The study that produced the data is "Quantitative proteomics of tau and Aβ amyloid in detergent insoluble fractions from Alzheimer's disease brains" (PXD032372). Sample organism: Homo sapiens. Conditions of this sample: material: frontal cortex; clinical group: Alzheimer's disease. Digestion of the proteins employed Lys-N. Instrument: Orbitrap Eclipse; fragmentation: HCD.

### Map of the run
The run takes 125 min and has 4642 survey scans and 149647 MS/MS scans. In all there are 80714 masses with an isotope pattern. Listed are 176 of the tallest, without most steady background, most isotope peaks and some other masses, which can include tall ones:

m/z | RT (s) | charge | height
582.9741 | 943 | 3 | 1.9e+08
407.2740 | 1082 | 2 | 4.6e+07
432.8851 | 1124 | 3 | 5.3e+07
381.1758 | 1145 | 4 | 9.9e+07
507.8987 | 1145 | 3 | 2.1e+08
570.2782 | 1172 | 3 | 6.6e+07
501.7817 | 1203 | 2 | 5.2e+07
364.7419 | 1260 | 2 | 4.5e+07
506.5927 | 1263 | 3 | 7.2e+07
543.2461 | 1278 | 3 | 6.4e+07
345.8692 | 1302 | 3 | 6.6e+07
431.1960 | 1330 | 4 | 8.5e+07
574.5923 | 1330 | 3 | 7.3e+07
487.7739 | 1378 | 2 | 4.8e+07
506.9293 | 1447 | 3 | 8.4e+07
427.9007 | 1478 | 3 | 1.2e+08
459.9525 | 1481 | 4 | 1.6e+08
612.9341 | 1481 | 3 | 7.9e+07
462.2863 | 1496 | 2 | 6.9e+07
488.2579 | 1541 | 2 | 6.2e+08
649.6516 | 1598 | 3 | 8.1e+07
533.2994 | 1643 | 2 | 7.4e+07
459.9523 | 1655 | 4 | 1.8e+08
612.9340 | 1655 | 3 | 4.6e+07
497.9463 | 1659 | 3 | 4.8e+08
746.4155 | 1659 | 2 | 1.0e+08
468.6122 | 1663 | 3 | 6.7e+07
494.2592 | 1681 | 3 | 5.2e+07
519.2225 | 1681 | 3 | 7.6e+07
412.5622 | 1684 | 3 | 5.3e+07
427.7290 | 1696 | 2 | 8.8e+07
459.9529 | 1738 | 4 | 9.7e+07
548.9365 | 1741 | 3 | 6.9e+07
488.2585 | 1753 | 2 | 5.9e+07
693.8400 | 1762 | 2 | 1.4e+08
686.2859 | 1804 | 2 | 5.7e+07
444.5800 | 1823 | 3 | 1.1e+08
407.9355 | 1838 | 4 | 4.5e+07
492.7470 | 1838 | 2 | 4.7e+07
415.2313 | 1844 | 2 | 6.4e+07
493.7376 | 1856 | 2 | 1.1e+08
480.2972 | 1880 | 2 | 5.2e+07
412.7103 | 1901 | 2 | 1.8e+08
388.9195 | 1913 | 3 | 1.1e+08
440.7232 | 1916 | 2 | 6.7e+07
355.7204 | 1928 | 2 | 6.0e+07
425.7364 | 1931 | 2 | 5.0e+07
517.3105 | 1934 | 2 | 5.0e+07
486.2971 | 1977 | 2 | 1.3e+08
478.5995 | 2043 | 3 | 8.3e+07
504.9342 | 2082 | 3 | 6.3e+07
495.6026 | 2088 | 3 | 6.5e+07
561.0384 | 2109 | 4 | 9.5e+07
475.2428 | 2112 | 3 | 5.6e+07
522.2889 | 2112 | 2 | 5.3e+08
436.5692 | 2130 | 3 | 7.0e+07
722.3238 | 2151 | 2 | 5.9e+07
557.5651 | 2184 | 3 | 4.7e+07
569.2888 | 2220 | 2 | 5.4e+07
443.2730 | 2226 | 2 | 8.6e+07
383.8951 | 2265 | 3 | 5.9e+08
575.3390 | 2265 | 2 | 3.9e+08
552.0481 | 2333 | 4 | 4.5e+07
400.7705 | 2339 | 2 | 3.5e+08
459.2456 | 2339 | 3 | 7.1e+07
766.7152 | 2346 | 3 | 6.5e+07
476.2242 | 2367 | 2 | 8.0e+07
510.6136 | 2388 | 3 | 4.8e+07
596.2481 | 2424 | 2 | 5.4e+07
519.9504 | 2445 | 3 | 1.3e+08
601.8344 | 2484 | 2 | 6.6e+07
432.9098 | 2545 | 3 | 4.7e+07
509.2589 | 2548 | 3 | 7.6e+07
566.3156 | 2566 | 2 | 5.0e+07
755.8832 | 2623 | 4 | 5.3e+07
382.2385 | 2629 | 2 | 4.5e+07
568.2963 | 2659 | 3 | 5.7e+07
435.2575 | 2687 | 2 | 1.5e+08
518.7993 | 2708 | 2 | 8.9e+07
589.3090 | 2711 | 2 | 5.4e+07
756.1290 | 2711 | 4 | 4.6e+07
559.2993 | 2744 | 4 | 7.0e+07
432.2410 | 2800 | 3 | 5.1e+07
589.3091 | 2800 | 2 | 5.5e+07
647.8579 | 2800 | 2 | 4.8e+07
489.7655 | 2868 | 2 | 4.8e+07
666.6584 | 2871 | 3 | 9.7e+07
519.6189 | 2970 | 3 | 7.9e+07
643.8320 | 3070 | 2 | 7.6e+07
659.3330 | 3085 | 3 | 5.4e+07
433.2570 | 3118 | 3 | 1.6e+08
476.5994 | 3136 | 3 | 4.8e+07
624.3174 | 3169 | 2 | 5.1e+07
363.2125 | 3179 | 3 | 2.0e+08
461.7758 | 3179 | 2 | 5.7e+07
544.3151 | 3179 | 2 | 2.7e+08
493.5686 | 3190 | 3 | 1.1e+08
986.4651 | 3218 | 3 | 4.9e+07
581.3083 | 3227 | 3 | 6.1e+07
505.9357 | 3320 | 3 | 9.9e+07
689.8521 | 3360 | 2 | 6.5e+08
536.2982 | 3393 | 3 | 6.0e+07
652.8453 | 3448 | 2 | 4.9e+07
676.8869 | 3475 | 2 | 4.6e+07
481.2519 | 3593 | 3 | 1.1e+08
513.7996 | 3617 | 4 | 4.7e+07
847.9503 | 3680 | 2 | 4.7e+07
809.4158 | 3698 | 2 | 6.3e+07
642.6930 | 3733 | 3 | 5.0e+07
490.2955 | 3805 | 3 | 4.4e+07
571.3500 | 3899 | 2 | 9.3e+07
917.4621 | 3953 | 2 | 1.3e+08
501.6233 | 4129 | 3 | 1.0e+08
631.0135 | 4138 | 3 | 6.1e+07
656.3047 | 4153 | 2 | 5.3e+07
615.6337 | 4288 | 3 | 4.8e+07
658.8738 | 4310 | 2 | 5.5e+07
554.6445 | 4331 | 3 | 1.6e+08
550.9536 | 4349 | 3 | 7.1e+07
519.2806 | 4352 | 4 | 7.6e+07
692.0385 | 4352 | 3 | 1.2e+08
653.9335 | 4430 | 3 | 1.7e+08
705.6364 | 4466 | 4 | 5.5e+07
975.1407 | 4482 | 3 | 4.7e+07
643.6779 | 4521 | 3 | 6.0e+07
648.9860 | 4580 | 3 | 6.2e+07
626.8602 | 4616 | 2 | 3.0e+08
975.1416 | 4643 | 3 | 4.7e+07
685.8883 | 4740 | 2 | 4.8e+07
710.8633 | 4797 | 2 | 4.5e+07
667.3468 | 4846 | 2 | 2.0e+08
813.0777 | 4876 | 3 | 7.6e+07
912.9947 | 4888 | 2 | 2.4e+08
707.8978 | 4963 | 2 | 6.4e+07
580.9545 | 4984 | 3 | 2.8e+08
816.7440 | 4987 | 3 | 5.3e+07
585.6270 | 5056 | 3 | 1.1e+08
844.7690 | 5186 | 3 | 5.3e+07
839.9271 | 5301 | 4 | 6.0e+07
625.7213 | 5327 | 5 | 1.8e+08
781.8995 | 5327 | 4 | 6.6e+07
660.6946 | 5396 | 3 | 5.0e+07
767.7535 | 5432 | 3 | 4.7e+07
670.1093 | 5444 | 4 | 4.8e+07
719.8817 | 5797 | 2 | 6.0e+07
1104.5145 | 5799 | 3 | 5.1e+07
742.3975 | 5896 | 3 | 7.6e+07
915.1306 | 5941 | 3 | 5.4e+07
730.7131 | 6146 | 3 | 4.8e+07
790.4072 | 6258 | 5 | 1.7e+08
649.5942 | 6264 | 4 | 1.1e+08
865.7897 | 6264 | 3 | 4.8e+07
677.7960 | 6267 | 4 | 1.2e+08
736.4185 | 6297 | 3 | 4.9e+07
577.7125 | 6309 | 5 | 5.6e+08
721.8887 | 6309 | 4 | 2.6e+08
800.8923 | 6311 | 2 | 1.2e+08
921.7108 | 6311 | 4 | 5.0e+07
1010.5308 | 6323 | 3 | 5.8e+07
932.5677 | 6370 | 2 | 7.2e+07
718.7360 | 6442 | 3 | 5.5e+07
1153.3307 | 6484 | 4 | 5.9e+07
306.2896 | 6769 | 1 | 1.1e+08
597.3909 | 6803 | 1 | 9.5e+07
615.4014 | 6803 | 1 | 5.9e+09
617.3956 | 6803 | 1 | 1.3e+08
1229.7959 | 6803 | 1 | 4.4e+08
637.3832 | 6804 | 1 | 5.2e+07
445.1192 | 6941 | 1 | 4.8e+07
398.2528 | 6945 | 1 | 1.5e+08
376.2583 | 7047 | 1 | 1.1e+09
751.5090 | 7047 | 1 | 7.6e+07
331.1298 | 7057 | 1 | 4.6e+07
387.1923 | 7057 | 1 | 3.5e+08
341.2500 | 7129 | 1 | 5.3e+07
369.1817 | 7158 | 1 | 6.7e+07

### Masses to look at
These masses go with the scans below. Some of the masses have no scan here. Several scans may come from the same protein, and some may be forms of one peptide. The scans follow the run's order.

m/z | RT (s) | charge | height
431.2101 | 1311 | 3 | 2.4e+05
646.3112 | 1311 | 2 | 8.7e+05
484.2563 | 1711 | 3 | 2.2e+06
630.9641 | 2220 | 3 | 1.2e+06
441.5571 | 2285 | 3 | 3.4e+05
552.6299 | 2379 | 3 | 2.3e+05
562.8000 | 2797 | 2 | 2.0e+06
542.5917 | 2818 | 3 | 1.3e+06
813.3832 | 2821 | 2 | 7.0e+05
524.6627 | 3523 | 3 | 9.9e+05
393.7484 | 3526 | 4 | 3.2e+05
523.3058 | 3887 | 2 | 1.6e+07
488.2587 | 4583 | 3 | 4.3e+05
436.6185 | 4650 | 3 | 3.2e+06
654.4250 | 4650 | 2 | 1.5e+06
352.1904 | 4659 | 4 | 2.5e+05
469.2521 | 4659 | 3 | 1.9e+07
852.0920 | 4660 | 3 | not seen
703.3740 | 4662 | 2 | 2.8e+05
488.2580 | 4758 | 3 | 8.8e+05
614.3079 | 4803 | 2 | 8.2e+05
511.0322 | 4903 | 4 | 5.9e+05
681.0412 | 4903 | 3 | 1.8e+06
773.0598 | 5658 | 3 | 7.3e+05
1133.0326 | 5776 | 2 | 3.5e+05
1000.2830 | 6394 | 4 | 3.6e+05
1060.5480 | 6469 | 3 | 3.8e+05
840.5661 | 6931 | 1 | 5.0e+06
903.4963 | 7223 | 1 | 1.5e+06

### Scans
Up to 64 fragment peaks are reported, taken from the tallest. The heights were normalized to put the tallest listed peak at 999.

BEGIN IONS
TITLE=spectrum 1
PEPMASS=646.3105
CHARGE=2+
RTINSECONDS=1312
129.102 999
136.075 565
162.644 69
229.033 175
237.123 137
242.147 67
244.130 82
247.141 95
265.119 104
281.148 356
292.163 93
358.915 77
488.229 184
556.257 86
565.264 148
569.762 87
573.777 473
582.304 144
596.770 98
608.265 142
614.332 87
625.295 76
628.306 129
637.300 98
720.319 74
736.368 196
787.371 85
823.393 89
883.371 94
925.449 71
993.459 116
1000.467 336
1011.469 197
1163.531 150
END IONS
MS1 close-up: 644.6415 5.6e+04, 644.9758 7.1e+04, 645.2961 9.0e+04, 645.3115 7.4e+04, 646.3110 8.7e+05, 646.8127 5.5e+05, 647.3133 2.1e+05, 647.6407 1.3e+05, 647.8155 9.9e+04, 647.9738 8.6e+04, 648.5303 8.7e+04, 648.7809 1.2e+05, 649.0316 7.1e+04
Peak assignments:
136.075 → imm Y
237.123 → int TY-CO
244.130 → int DK
265.119 → int TY
281.148 → y2
292.163 → b2
556.257 → y5
608.265 → b5
637.300 → prec-H2O 2+
736.368 → b6
823.393 → b7
993.459 → b9-H2O
1000.467 → y9
1011.469 → b9
1163.531 → y10
Putative peptide: KYNSDKSSTYV
Estimated confidence: 99%
From: Cathepsin D (CTSD, P07339)

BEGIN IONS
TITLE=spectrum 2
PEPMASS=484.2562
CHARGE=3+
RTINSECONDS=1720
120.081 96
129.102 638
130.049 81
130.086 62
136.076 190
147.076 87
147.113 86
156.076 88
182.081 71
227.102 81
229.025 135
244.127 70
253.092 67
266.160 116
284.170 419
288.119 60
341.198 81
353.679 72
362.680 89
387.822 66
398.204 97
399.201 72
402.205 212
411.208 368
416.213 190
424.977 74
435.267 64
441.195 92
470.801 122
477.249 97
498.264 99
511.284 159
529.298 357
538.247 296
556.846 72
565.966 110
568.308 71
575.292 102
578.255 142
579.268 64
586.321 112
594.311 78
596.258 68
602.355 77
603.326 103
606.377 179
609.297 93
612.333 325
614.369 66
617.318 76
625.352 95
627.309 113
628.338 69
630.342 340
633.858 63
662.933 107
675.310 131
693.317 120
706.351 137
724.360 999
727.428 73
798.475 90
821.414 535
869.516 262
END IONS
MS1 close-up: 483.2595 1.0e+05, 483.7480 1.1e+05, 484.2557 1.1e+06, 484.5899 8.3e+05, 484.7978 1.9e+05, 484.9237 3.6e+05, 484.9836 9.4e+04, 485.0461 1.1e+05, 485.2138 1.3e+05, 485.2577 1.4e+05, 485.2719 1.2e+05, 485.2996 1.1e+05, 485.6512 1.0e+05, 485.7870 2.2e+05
Peak assignments:
129.102 → y1-H2O
130.086 → y1-NH3
147.113 → y1
227.102 → int PE
253.092 → int DH
266.160 → y2-H2O
284.170 → y2
288.119 → int ADT
353.679 → y6-H2O 2+
362.680 → y6 2+
398.204 → b4-H2O
399.201 → y3
402.205 → y7-H2O 2+
411.208 → y7 2+
416.213 → b4
441.195 → int PEVD
477.249 → b9 2+
498.264 → y4
511.284 → b5-H2O
529.298 → b5
538.247 → int PPEVD
575.292 → b11-H2O 2+
578.255 → int PEVDH
609.297 → y5-H2O
612.333 → b6-H2O
617.318 → y11-H2O 2+
627.309 → y5
630.342 → b6
675.310 → int PPEVDH
706.351 → y6-H2O
724.360 → y6
821.414 → y7
Putative peptide: KADTLTPPEVDHK
Estimated confidence: 99%
From: Septin-4 (SEPTIN4, O43236)

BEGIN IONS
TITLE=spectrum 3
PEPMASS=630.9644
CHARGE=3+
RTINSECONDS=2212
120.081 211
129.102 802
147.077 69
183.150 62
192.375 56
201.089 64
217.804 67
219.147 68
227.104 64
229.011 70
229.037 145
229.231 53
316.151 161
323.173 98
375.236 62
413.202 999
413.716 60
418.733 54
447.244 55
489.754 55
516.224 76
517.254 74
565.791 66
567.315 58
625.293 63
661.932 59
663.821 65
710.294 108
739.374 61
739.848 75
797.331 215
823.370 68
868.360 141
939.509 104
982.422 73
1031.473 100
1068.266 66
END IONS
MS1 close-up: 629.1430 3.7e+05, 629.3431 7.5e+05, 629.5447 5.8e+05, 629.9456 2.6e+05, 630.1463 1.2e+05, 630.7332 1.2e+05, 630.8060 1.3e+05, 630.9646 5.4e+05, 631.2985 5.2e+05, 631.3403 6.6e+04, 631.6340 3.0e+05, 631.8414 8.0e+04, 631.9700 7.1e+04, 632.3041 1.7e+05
Peak assignments:
120.081 → imm F
201.089 → y2-H2O
227.104 → int PE
316.151 → y3
375.236 → b3
413.202 → y4
625.293 → prec-NH3 3+
710.294 → y6
739.848 → b13 2+
797.331 → y7
868.360 → y8
982.422 → y9
Putative peptide: KFVKDFSGNASC[+57.0215]HPPEA
Estimated confidence: 90%
From: Septin-4 (SEPTIN4, O43236)

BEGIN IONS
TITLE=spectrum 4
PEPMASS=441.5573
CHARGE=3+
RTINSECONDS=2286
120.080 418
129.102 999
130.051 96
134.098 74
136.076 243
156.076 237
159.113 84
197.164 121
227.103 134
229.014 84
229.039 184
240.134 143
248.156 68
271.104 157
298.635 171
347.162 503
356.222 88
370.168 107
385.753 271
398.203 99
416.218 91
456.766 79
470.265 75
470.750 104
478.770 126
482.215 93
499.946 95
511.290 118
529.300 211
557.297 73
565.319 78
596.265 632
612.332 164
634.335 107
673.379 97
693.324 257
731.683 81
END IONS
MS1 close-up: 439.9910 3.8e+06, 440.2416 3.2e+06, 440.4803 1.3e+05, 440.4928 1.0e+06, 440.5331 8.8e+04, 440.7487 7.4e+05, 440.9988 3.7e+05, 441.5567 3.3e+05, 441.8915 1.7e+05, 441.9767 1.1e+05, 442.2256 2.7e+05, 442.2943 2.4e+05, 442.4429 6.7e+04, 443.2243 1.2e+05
Compared with scan 2, this peptide measures about 128.10 Da lighter. The peaks in common include scan 2's b4 and b5. Shifted by that mass, divided by the ion's charge: scan 2's y2 to 156.076 (y1 here), y3 to 271.104 (y2 here), y4 to 370.168 (y3 here), y6 to 596.265 (y5 here), y6 2+ to 298.635 (y5 2+ here).
Peak assignments:
156.076 → y1
227.103 → int PE
271.104 → y2
298.635 → y5 2+
347.162 → y6 2+
370.168 → y3
398.203 → b4-H2O
416.218 → b4
511.290 → b5-H2O
529.300 → b5
596.265 → y5
612.332 → b6-H2O
693.324 → y6
Putative peptide: KADTLTPPEVDH
Estimated confidence: 99%
From: Septin-4 (SEPTIN4, O43236)

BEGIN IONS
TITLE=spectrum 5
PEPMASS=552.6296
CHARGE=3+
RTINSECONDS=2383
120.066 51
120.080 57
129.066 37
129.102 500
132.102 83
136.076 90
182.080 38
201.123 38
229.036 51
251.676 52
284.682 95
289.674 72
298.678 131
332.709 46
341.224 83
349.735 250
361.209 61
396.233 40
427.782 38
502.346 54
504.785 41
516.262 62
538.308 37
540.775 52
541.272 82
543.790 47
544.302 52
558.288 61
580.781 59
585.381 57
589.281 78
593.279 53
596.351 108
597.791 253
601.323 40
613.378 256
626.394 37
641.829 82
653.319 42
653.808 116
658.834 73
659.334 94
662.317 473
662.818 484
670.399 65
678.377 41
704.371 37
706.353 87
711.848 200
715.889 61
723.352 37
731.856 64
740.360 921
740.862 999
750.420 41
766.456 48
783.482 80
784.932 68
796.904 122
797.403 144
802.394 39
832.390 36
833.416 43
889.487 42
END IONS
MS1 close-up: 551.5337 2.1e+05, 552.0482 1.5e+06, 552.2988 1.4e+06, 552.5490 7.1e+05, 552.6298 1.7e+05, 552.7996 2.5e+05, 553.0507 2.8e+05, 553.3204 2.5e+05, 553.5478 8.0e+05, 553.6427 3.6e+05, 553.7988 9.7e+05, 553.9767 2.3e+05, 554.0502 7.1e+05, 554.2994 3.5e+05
Peak assignments:
129.102 → b2 2+
132.102 → y1
136.076 → imm Y
641.829 → b11 2+
706.353 → b12 2+
750.420 → b7-NH3
802.394 → y6
Putative peptide: KKNIPEGSHQYELL
Estimated confidence: 60%
From: MOB kinase activator 1A (MOB1A, Q9H8S9) (or a close relative), if the peptide is right

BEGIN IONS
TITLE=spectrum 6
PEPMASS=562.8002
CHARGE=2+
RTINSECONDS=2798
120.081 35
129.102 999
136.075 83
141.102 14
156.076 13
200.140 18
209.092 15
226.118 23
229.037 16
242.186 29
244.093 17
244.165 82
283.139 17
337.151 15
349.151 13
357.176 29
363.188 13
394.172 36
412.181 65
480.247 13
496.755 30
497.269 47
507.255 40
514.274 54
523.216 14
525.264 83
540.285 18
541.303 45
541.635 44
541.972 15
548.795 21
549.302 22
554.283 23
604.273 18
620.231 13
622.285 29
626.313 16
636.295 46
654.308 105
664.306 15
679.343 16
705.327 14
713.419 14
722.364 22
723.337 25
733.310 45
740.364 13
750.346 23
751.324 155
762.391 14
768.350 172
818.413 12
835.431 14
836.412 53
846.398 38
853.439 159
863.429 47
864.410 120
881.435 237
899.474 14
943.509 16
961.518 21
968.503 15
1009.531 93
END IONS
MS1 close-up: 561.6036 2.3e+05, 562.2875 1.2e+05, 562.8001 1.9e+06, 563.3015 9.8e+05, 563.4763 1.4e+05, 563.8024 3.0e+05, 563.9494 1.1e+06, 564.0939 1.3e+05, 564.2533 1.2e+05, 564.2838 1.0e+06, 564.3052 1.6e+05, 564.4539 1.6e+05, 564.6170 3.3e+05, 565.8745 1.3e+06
Peak assignments:
209.092 → b2-NH3
226.118 → b2
242.186 → int IK
244.093 → int EN
244.165 → y2
283.139 → b3
357.176 → int LEN
394.172 → b4-H2O
412.181 → b4
496.755 → b9-NH3 2+
497.269 → a5
507.255 → b5-H2O
525.264 → b5
554.283 → prec-NH3 2+
626.313 → a6
636.295 → b6-H2O
654.308 → b6
713.419 → y6
750.346 → b7-H2O
751.324 → b7-NH3
768.350 → b7
853.439 → a8
863.429 → b8-H2O
864.410 → b8-NH3
881.435 → b8
899.474 → y8
1009.531 → b9
Putative peptide: KN[-17.0265]GELENIKP
Estimated confidence: 75%
From: Platelet-activating factor acetylhydrolase IB subunit alpha2 (PAFAH1B2, P68402), if the peptide is right

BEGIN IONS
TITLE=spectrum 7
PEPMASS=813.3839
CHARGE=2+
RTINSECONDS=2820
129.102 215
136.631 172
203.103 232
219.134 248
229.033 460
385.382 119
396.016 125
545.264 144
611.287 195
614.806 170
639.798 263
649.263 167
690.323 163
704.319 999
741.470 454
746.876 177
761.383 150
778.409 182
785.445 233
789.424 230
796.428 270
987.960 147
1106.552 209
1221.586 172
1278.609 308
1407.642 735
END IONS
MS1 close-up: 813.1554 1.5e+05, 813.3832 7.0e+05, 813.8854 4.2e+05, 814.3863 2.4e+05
Peak assignments:
203.103 → int TT
219.134 → y2
545.264 → b9-NH3 2+
611.287 → b10 2+
639.798 → b11 2+
704.319 → b12 2+
789.424 → b6
1106.552 → b9
1221.586 → b10
1278.609 → b11
1407.642 → b12
Putative peptide: KRFLEDTTDDGELS
Estimated confidence: 90%
From: Septin-4 (SEPTIN4, O43236)

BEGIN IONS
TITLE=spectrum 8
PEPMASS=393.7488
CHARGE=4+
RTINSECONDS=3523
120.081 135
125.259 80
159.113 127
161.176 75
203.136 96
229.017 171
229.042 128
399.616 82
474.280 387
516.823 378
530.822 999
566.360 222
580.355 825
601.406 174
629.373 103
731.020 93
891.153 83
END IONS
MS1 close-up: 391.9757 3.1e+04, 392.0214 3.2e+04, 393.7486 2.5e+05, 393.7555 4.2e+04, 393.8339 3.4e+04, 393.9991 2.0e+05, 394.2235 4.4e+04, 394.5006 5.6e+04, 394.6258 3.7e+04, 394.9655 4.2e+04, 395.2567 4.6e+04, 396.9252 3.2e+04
Peak assignments:
203.136 → y2
474.280 → b8 2+
530.822 → b9 2+
580.355 → b10 2+
Putative peptide: KALHQRVNIVPILA
Estimated confidence: 90%
From: Septin-4 (SEPTIN4, O43236)

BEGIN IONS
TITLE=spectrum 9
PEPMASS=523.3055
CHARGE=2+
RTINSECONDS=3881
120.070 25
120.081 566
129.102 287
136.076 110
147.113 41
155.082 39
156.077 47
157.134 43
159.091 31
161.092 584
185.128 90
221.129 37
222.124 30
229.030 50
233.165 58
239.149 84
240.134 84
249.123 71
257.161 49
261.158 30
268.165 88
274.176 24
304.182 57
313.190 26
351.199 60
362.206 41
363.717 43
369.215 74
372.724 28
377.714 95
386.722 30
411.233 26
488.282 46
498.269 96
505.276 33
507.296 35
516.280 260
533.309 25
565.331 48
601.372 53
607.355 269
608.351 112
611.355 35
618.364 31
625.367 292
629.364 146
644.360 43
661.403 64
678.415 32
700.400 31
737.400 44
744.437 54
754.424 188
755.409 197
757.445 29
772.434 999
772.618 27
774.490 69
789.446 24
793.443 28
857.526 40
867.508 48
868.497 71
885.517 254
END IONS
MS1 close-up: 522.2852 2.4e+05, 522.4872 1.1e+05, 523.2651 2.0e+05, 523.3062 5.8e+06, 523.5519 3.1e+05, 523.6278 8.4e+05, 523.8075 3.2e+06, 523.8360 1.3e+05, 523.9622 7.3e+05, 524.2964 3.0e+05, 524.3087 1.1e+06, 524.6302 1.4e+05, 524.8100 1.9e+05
Peak assignments:
120.081 → imm F
155.082 → int PG
157.134 → int IA-CO
161.092 → y2
185.128 → int IA
221.129 → int TF-CO
233.165 → int FI-CO
239.149 → b2-H2O
240.134 → b2-NH3
249.123 → int TF
257.161 → b2
261.158 → int FI
268.165 → int PGI
274.176 → y3
304.182 → b6-H2O 2+
313.190 → b6 2+
362.206 → int ITF
369.215 → int PGIT
377.714 → b7-H2O 2+
386.722 → b7 2+
411.233 → b4
507.296 → b5-NH3
516.280 → int PGITF
607.355 → b6-H2O
625.367 → b6
629.364 → int PGITFI
744.437 → a7
754.424 → b7-H2O
755.409 → b7-NH3
772.434 → b7
789.446 → y8
857.526 → a8
867.508 → b8-H2O
868.497 → b8-NH3
885.517 → b8
Putative peptide: KQPGITFIAA
Estimated confidence: 99%
From: Cathepsin D (CTSD, P07339)

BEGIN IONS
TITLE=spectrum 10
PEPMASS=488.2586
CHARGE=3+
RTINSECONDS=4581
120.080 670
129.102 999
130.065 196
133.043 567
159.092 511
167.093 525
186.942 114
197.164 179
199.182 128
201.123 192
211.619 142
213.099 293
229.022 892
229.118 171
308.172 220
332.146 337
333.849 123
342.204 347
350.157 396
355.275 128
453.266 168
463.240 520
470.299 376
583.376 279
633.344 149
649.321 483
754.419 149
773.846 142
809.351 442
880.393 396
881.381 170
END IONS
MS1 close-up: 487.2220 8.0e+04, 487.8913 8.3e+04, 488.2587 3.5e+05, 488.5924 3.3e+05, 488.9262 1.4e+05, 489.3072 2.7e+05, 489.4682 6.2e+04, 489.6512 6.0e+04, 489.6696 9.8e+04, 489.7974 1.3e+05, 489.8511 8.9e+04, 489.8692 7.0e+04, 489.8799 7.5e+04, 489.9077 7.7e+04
Peak assignments:
133.043 → imm C(cam)
159.092 → imm W
213.099 → y1
332.146 → y2-H2O
342.204 → int LLD
350.157 → y2
355.275 → b3
453.266 → b4-NH3
463.240 → y3
470.299 → b4
583.376 → b5
649.321 → y4
809.351 → y5
880.393 → y6
Putative peptide: KLLDIAC[+57.0215]WIHH[+57.0215]
Estimated confidence: 75%
From: Cathepsin D (CTSD, P07339), if the peptide is right

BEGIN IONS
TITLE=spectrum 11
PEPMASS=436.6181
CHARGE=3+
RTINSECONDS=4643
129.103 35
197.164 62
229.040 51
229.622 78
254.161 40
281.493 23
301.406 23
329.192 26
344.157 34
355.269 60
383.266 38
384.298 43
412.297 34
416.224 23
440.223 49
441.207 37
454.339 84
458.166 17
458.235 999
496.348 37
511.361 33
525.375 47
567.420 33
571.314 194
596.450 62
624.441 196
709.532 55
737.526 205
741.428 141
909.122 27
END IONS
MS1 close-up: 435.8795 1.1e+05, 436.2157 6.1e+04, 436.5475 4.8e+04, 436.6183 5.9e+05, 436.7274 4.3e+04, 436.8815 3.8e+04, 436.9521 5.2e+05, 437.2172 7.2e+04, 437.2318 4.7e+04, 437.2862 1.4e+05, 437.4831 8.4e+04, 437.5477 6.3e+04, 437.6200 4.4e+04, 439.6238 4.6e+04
Peak assignments:
229.622 → y4 2+
254.161 → int PR
344.157 → y3-NH3
355.269 → b3
383.266 → int IVLG
440.223 → y4-H2O
441.207 → y4-NH3
454.339 → b4
458.235 → y4
567.420 → b5
571.314 → y5
596.450 → a6
624.441 → b6
709.532 → a7
737.526 → b7
741.428 → y7
Putative peptide: KIIVLGLLPRGE
Estimated confidence: 99%
From: Platelet-activating factor acetylhydrolase IB subunit alpha2 (PAFAH1B2, P68402)

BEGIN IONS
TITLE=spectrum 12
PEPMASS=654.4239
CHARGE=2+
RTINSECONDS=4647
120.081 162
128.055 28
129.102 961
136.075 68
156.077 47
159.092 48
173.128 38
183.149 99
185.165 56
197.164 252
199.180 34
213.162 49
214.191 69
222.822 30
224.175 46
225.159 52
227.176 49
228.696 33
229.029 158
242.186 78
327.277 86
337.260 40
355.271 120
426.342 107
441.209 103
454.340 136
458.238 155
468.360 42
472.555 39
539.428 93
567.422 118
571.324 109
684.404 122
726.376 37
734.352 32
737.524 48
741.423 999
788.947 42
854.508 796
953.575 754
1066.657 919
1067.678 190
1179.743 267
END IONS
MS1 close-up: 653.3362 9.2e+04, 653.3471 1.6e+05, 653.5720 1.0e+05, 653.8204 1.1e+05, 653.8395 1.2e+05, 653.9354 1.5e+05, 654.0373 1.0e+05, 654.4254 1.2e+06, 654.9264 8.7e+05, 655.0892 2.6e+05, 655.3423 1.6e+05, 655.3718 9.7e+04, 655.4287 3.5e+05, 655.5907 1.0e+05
Same neutral mass as scan 11, at another charge and at about the same time. The peaks in common include scan 11's b3, b4, b5, b7, y4, y5 and y7.
Peak assignments:
185.165 → int IV-CO
199.180 → int II-CO
213.162 → int IV
214.191 → a2
224.175 → b2-H2O
225.159 → b2-NH3
227.176 → int II
242.186 → b2
327.277 → a3
337.260 → b3-H2O
355.271 → b3
426.342 → a4
441.209 → y4-NH3
454.340 → b4
458.238 → y4
539.428 → a5
567.422 → b5
571.324 → y5
684.404 → y6
737.524 → b7
741.423 → y7
854.508 → y8
953.575 → y9
1066.657 → y10
1179.743 → y11
Putative peptide: KIIVLGLLPRGE
Estimated confidence: 99%
From: Platelet-activating factor acetylhydrolase IB subunit alpha2 (PAFAH1B2, P68402)

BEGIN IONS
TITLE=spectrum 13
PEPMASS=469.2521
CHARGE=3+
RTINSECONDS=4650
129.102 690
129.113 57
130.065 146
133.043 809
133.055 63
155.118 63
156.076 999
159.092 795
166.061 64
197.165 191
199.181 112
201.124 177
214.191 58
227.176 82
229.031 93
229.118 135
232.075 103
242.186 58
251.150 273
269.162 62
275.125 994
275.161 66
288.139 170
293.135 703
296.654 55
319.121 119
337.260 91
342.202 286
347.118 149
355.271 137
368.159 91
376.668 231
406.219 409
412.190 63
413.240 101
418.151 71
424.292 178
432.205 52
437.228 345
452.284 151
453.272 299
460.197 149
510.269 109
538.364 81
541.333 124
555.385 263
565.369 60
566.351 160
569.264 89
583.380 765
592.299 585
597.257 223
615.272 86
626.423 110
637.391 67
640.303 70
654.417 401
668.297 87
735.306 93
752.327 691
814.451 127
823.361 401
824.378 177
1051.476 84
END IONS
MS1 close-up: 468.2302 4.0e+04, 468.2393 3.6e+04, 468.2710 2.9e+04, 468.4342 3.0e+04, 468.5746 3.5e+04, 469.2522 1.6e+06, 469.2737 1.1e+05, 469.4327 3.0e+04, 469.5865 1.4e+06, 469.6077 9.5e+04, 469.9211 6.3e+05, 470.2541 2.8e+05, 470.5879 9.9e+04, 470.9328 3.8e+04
Peak assignments:
133.043 → imm C(cam)
156.076 → y1
159.092 → imm W
199.181 → int LL-CO
201.124 → int LD-CO
214.191 → a2
227.176 → int LL
229.118 → int LD
232.075 → int AC[+57.0215]
242.186 → b2
251.150 → int IH
275.125 → y2-H2O
293.135 → y2
296.654 → y4 2+
319.121 → int C[+57.0215]W-CO
337.260 → b3-H2O
342.202 → int LLD
347.118 → int C[+57.0215]W
355.271 → b3
376.668 → y5 2+
406.219 → y3
412.190 → y6 2+
413.240 → int LDIA
418.151 → int AC[+57.0215]W
437.228 → int WIH
452.284 → b4-H2O
453.272 → b4-NH3
555.385 → a5
565.369 → b5-H2O
566.351 → b5-NH3
583.380 → b5
592.299 → y4
597.257 → int C[+57.0215]WIH
626.423 → a6
637.391 → b6-NH3
654.417 → b6
752.327 → y5
814.451 → b7
823.361 → y6
1051.476 → y8
Putative peptide: KLLDIAC[+57.0215]WIHH
Estimated confidence: 99%
From: Cathepsin D (CTSD, P07339)

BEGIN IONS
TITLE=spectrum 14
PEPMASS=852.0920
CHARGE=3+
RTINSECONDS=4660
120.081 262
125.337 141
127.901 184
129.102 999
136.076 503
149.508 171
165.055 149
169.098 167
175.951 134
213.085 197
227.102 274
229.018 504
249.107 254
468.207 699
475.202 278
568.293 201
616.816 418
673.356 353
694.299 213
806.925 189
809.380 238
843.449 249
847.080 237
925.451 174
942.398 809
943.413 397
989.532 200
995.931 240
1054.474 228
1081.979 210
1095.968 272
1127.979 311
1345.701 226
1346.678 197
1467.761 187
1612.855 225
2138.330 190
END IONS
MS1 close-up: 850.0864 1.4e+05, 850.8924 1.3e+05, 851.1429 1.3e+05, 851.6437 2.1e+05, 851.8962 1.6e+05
Peak assignments:
120.081 → imm F
249.107 → y2
468.207 → int PPGTD
475.202 → y4
568.293 → b10 2+
616.816 → b11 2+
673.356 → b12 2+
806.925 → b15 2+
942.398 → y9
1345.701 → b12
1612.855 → b15
Putative peptide: KLTRESGTDFPIPAVPPGTDPETE
Estimated confidence: 90%
From: Septin-4 (SEPTIN4, O43236)

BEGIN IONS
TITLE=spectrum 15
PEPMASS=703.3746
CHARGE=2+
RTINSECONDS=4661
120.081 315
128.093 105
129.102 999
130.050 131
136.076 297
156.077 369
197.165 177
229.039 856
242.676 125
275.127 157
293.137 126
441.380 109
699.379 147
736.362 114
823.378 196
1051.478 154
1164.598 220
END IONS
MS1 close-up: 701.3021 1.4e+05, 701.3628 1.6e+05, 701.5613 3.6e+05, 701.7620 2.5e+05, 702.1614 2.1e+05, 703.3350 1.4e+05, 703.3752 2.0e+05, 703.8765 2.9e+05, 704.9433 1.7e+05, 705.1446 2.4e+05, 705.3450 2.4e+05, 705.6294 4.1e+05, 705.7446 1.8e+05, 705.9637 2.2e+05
The same neutral mass as scan 13, in a different charge state and at about the same time. Recurring here: scan 13's y1, y2, y6 and y8.
Peak assignments:
156.077 → y1
275.127 → y2-H2O
293.137 → y2
823.378 → y6
1051.478 → y8
Putative peptide: KLLDIAC[+57.0215]WIHH
Estimated confidence: 90%
From: Cathepsin D (CTSD, P07339)

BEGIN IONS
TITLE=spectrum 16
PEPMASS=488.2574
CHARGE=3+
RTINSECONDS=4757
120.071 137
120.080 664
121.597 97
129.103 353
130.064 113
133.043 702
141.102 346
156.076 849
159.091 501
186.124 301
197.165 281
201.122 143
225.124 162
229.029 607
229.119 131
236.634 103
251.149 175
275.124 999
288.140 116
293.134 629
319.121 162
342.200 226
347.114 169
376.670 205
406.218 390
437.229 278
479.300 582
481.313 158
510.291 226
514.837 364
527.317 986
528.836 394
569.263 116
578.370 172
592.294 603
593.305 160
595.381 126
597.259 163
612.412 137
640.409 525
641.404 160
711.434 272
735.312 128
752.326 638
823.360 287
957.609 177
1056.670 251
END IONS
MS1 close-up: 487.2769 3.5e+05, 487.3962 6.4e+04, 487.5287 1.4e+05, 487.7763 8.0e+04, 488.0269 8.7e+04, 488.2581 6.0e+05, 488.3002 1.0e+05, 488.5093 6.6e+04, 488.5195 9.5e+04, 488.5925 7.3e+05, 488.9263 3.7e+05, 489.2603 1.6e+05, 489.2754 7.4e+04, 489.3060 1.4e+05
Peak assignments:
133.043 → imm C(cam)
141.102 → b2-H2O 2+
156.076 → y1
159.091 → imm W
186.124 → b1
201.122 → int LD-CO
229.119 → int LD
251.149 → int IH
275.124 → y2-H2O
293.134 → y2
319.121 → int C[+57.0215]W-CO
342.200 → int LLD
347.114 → int C[+57.0215]W
376.670 → y5 2+
406.218 → y3
437.229 → int WIH
510.291 → b4-NH3
527.317 → b4
592.294 → y4
597.259 → int C[+57.0215]WIH
640.409 → b5
711.434 → b6
752.326 → y5
823.360 → y6
Putative peptide: [+57.0215]-KLLDIAC[+57.0215]WIHH
Estimated confidence: 40%
Alternative assignments: KLLD[+57.0215]IAC[+57.0215]WIHH, probability 25%; K[+57.0215]LLDIAC[+57.0215]WIHH, probability 10%
The fragments leave the site open.
From: Cathepsin D (CTSD, P07339), if the peptide is right

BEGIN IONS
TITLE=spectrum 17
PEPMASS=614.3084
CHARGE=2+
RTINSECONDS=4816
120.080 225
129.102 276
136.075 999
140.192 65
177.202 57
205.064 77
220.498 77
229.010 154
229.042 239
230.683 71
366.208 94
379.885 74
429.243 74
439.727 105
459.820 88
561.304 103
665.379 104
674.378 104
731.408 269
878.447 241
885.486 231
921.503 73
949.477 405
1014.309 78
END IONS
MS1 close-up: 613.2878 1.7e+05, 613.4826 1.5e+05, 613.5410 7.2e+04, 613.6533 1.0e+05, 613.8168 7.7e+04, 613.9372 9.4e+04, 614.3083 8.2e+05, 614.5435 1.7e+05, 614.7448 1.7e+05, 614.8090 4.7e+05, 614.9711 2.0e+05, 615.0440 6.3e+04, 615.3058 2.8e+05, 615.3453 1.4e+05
Peak assignments:
120.080 → imm F
136.075 → imm Y
205.064 → int GM[+15.9949]
366.208 → b7 2+
439.727 → b8 2+
561.304 → b5
674.378 → b6
731.408 → b7
878.447 → b8
885.486 → b9-CH4SO
949.477 → b9
Putative peptide: KFDGILGM[+15.9949]AYP
Estimated confidence: 99%
From: Cathepsin D (CTSD, P07339)

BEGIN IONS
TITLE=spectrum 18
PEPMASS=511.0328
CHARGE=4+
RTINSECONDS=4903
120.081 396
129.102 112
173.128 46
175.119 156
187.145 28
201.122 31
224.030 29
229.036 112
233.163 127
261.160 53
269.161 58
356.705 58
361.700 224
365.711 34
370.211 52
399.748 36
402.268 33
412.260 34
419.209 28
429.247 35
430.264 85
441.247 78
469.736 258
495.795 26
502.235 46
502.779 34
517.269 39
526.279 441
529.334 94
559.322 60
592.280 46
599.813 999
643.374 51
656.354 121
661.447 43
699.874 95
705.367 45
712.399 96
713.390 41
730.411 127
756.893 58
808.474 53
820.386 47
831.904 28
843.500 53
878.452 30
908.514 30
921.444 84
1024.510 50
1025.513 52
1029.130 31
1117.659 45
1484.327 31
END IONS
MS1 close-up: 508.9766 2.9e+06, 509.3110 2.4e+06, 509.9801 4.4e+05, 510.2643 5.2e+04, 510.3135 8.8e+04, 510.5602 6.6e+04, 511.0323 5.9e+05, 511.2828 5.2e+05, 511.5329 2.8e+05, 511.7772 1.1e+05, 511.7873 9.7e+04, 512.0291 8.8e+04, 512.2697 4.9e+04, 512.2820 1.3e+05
Peak assignments:
120.081 → imm F
173.128 → int SL-CO
175.119 → y1
201.122 → int SL
233.163 → int LF-CO
261.160 → int LF
356.705 → b7-H2O 2+
361.700 → y5 2+
365.711 → b7 2+
402.268 → a4
412.260 → b4-H2O
419.209 → y6 2+
430.264 → b4
469.736 → y7 2+
517.269 → y8-H2O 2+
526.279 → y8 2+
529.334 → b5
592.280 → y4-NH3
599.813 → y9 2+
643.374 → b6
656.354 → y10 2+
699.874 → y11 2+
705.367 → y5-NH3
712.399 → b7-H2O
713.390 → b7-NH3
730.411 → b7
756.893 → y12 2+
820.386 → y6-NH3
843.500 → b8
921.444 → y7-NH3
Putative peptide: KSTLVNSLFLTDLYRDR
Estimated confidence: 99%
From: Septin-4 (SEPTIN4, O43236)

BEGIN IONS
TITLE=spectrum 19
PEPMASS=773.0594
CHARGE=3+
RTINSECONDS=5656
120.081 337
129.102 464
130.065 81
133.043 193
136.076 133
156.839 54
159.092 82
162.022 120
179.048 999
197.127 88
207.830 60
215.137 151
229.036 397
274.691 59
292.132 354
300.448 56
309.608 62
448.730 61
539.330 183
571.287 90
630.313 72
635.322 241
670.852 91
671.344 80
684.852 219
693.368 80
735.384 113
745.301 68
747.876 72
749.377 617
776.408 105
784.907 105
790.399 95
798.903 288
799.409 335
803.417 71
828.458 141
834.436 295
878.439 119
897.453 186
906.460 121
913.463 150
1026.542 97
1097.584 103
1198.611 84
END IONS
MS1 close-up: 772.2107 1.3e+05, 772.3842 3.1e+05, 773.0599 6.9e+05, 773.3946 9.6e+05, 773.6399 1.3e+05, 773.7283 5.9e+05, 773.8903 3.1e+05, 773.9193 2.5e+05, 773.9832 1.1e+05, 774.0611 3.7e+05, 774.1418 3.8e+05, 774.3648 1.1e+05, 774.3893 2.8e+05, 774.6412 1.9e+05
Peak assignments:
133.043 → imm C(cam)
136.076 → imm Y
159.092 → imm W
179.048 → y1
197.127 → int LT-H2O
215.137 → int LT
292.132 → y2
448.730 → b7-NH3 2+
571.287 → b9 2+
635.322 → b10 2+
684.852 → b11 2+
749.377 → b12 2+
776.408 → b6
790.399 → b13-NH3 2+
798.903 → b13 2+
799.409 → b13 2+ isotope
834.436 → b14 2+
897.453 → b16-H2O 2+
906.460 → b16 2+
913.463 → b7
1026.542 → b8
Putative peptide: KAYWQVHLDQVEVASGLTLC[+57.0215]
Estimated confidence: 99%
From: Cathepsin D (CTSD, P07339)

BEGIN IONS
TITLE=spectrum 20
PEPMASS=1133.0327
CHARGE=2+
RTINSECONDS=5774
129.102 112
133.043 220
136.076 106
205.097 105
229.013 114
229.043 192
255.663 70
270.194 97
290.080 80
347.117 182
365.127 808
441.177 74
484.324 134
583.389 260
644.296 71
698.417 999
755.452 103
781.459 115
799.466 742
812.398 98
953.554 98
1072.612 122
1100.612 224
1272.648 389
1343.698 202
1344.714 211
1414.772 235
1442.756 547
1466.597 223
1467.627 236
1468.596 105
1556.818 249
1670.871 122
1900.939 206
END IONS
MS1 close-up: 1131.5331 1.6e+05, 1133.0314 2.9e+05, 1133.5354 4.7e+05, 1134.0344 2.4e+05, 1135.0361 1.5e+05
Peak assignments:
133.043 → imm C(cam)
205.097 → y1
270.194 → b2
290.080 → int EC[+57.0215]
347.117 → y2-H2O
365.127 → y2
484.324 → b4
583.389 → b5
698.417 → b6
781.459 → b7-H2O
799.466 → b7
953.554 → b9
1072.612 → a10
1100.612 → b10
1272.648 → b12
1343.698 → b13
1414.772 → a14
1442.756 → b14
1466.597 → y13
1556.818 → b15
1670.871 → b16
1900.939 → b18
Putative peptide: RLTIVDTPGFGDAVNNTEC[+57.0215]W
Estimated confidence: 99%
From: Septin-4 (SEPTIN4, O43236)

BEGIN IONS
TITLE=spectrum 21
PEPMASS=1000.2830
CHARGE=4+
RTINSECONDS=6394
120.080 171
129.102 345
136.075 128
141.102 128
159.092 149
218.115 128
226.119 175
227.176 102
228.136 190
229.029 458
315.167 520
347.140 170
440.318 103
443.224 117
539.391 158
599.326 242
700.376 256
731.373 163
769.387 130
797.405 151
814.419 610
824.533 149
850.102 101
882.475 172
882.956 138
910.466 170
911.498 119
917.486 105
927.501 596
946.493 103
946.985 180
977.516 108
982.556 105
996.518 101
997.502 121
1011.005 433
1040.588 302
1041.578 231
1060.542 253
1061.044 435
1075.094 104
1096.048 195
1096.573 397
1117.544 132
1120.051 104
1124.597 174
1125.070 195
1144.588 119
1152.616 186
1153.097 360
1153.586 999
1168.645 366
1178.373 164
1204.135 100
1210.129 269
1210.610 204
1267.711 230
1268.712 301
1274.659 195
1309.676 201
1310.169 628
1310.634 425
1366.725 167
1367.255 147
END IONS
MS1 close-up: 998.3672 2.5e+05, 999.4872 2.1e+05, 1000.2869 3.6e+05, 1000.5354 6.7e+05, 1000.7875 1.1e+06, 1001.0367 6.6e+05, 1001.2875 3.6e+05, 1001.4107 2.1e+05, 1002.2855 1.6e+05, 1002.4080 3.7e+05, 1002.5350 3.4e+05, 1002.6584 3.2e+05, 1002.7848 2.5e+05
Peak assignments:
159.092 → imm W
218.115 → y2
228.136 → int VAG
315.167 → y3
440.318 → b4
443.224 → y4
539.391 → b5
599.326 → y5
700.376 → y6
814.419 → y7
824.533 → b7
910.466 → y8-NH3
927.501 → y8
946.493 → b17 2+
1011.005 → b18 2+
1040.588 → y9
1060.542 → b19 2+
1061.044 → b19 2+ isotope
1096.048 → b20 2+
1153.097 → b22 2+
1168.645 → y10
1267.711 → y11
1268.712 → y11 isotope
1309.676 → b25 2+
Putative peptide: KVIVVWVGTNNHENTAEEVAGGIEAIVQLINTRQPQA
Estimated confidence: 99%
From: Platelet-activating factor acetylhydrolase IB subunit alpha2 (PAFAH1B2, P68402)

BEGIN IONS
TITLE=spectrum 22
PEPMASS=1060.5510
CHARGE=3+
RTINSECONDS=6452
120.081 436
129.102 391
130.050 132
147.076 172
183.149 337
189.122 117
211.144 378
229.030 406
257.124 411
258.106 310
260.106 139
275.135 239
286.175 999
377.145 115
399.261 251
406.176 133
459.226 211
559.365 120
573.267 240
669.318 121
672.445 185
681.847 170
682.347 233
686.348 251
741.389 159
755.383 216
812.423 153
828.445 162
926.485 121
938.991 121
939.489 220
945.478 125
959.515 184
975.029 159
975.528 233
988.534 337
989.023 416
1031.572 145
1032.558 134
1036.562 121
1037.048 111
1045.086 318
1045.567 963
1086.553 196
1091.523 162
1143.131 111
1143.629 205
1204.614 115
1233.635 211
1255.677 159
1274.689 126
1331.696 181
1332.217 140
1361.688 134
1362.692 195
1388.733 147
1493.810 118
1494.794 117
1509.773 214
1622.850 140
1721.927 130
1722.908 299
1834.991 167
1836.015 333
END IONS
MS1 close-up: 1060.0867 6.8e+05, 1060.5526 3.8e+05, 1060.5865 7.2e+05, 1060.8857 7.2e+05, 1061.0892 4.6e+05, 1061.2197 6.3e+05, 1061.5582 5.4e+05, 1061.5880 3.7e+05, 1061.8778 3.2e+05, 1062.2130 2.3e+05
Peak assignments:
120.081 → imm F
130.050 → y1-NH3
147.076 → y1
257.124 → y2-H2O
258.106 → y2-NH3
275.135 → y2
406.176 → y3
938.991 → b17 2+
939.489 → b17 2+ isotope
988.534 → b18 2+
1036.562 → b19-NH3 2+
1045.086 → b19 2+
1091.523 → y9
1143.131 → b21 2+
1143.629 → b21 2+ isotope
1204.614 → y10
1331.696 → b12-H2O
Putative peptide: KFDGILGMAYPRISVNNVLPVFDNLMQQ
Estimated confidence: 90%
From: Cathepsin D (CTSD, P07339)
Apparently also in the isolation window: KFVALIC[+57.0215]EASGGGAFLVLPLG, charge 2, m/z 1060.09; its peaks: y2 189.122, y3 286.175, y4 399.261, b5 559.365, b6 672.445, b9 1032.558, b12 1233.635, b14 1361.688

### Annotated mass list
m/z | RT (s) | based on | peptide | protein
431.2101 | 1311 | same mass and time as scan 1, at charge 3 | KYNSDKSSTYV | CTSD
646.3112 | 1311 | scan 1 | KYNSDKSSTYV | CTSD
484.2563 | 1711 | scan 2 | KADTLTPPEVDHK | SEPTIN4
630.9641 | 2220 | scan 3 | KFVKDFSGNASC[+57.0215]HPPEA | SEPTIN4
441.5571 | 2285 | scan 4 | KADTLTPPEVDH | SEPTIN4
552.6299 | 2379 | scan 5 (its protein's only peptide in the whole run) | KKNIPEGSHQYELL (uncertain) | MOB1A (or a close relative), if the peptide is right (rests on one peptide)
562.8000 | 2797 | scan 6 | KN[-17.0265]GELENIKP (uncertain) | PAFAH1B2, if the peptide is right
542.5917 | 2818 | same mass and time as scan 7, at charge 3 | KRFLEDTTDDGELS | SEPTIN4
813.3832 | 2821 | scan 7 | KRFLEDTTDDGELS | SEPTIN4
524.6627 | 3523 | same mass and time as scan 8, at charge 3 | KALHQRVNIVPILA | SEPTIN4
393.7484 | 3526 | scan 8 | KALHQRVNIVPILA | SEPTIN4
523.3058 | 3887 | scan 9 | KQPGITFIAA | CTSD
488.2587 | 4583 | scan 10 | KLLDIAC[+57.0215]WIHH[+57.0215] (uncertain) | CTSD, if the peptide is right
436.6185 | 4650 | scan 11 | KIIVLGLLPRGE | PAFAH1B2
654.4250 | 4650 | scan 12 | KIIVLGLLPRGE | PAFAH1B2
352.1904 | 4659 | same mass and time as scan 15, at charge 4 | KLLDIAC[+57.0215]WIHH | CTSD
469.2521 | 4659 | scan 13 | KLLDIAC[+57.0215]WIHH | CTSD
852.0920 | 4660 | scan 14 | KLTRESGTDFPIPAVPPGTDPETE | SEPTIN4
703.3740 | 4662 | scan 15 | KLLDIAC[+57.0215]WIHH | CTSD
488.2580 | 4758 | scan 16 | [+57.0215]-KLLDIAC[+57.0215]WIHH (only a guess) | CTSD, if the peptide is right
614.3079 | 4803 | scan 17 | KFDGILGM[+15.9949]AYP | CTSD
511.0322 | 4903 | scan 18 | KSTLVNSLFLTDLYRDR | SEPTIN4
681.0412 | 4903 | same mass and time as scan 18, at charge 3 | KSTLVNSLFLTDLYRDR | SEPTIN4
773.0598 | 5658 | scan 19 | KAYWQVHLDQVEVASGLTLC[+57.0215] | CTSD
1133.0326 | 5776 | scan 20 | RLTIVDTPGFGDAVNNTEC[+57.0215]W | SEPTIN4
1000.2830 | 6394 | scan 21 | KVIVVWVGTNNHENTAEEVAGGIEAIVQLINTRQPQA | PAFAH1B2
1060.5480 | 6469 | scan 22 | KFDGILGMAYPRISVNNVLPVFDNLMQQ | CTSD
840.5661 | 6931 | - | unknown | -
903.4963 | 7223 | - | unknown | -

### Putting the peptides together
- Scans 1, 9, 13, 15, 17, 19 and 22: 6 peptides of Cathepsin D (CTSD, P07339). These scans cover residues 111-132, 184-221 and 267-286 of its 412 residues. Scans 10 and 16 may belong here too.
- Scans 2, 3, 4, 7, 8, 14, 18 and 20: 8 peptides of Septin-4 (SEPTIN4, O43236). These scans cover residues 22-52, 157-173, 203-222, 276-302 and 427-450 of its 478 residues.
- Scans 11, 12 and 21: 2 peptides of Platelet-activating factor acetylhydrolase IB subunit alpha2 (PAFAH1B2, P68402). These scans cover residues 96-144 of its 229 residues. Scan 6 may belong here too.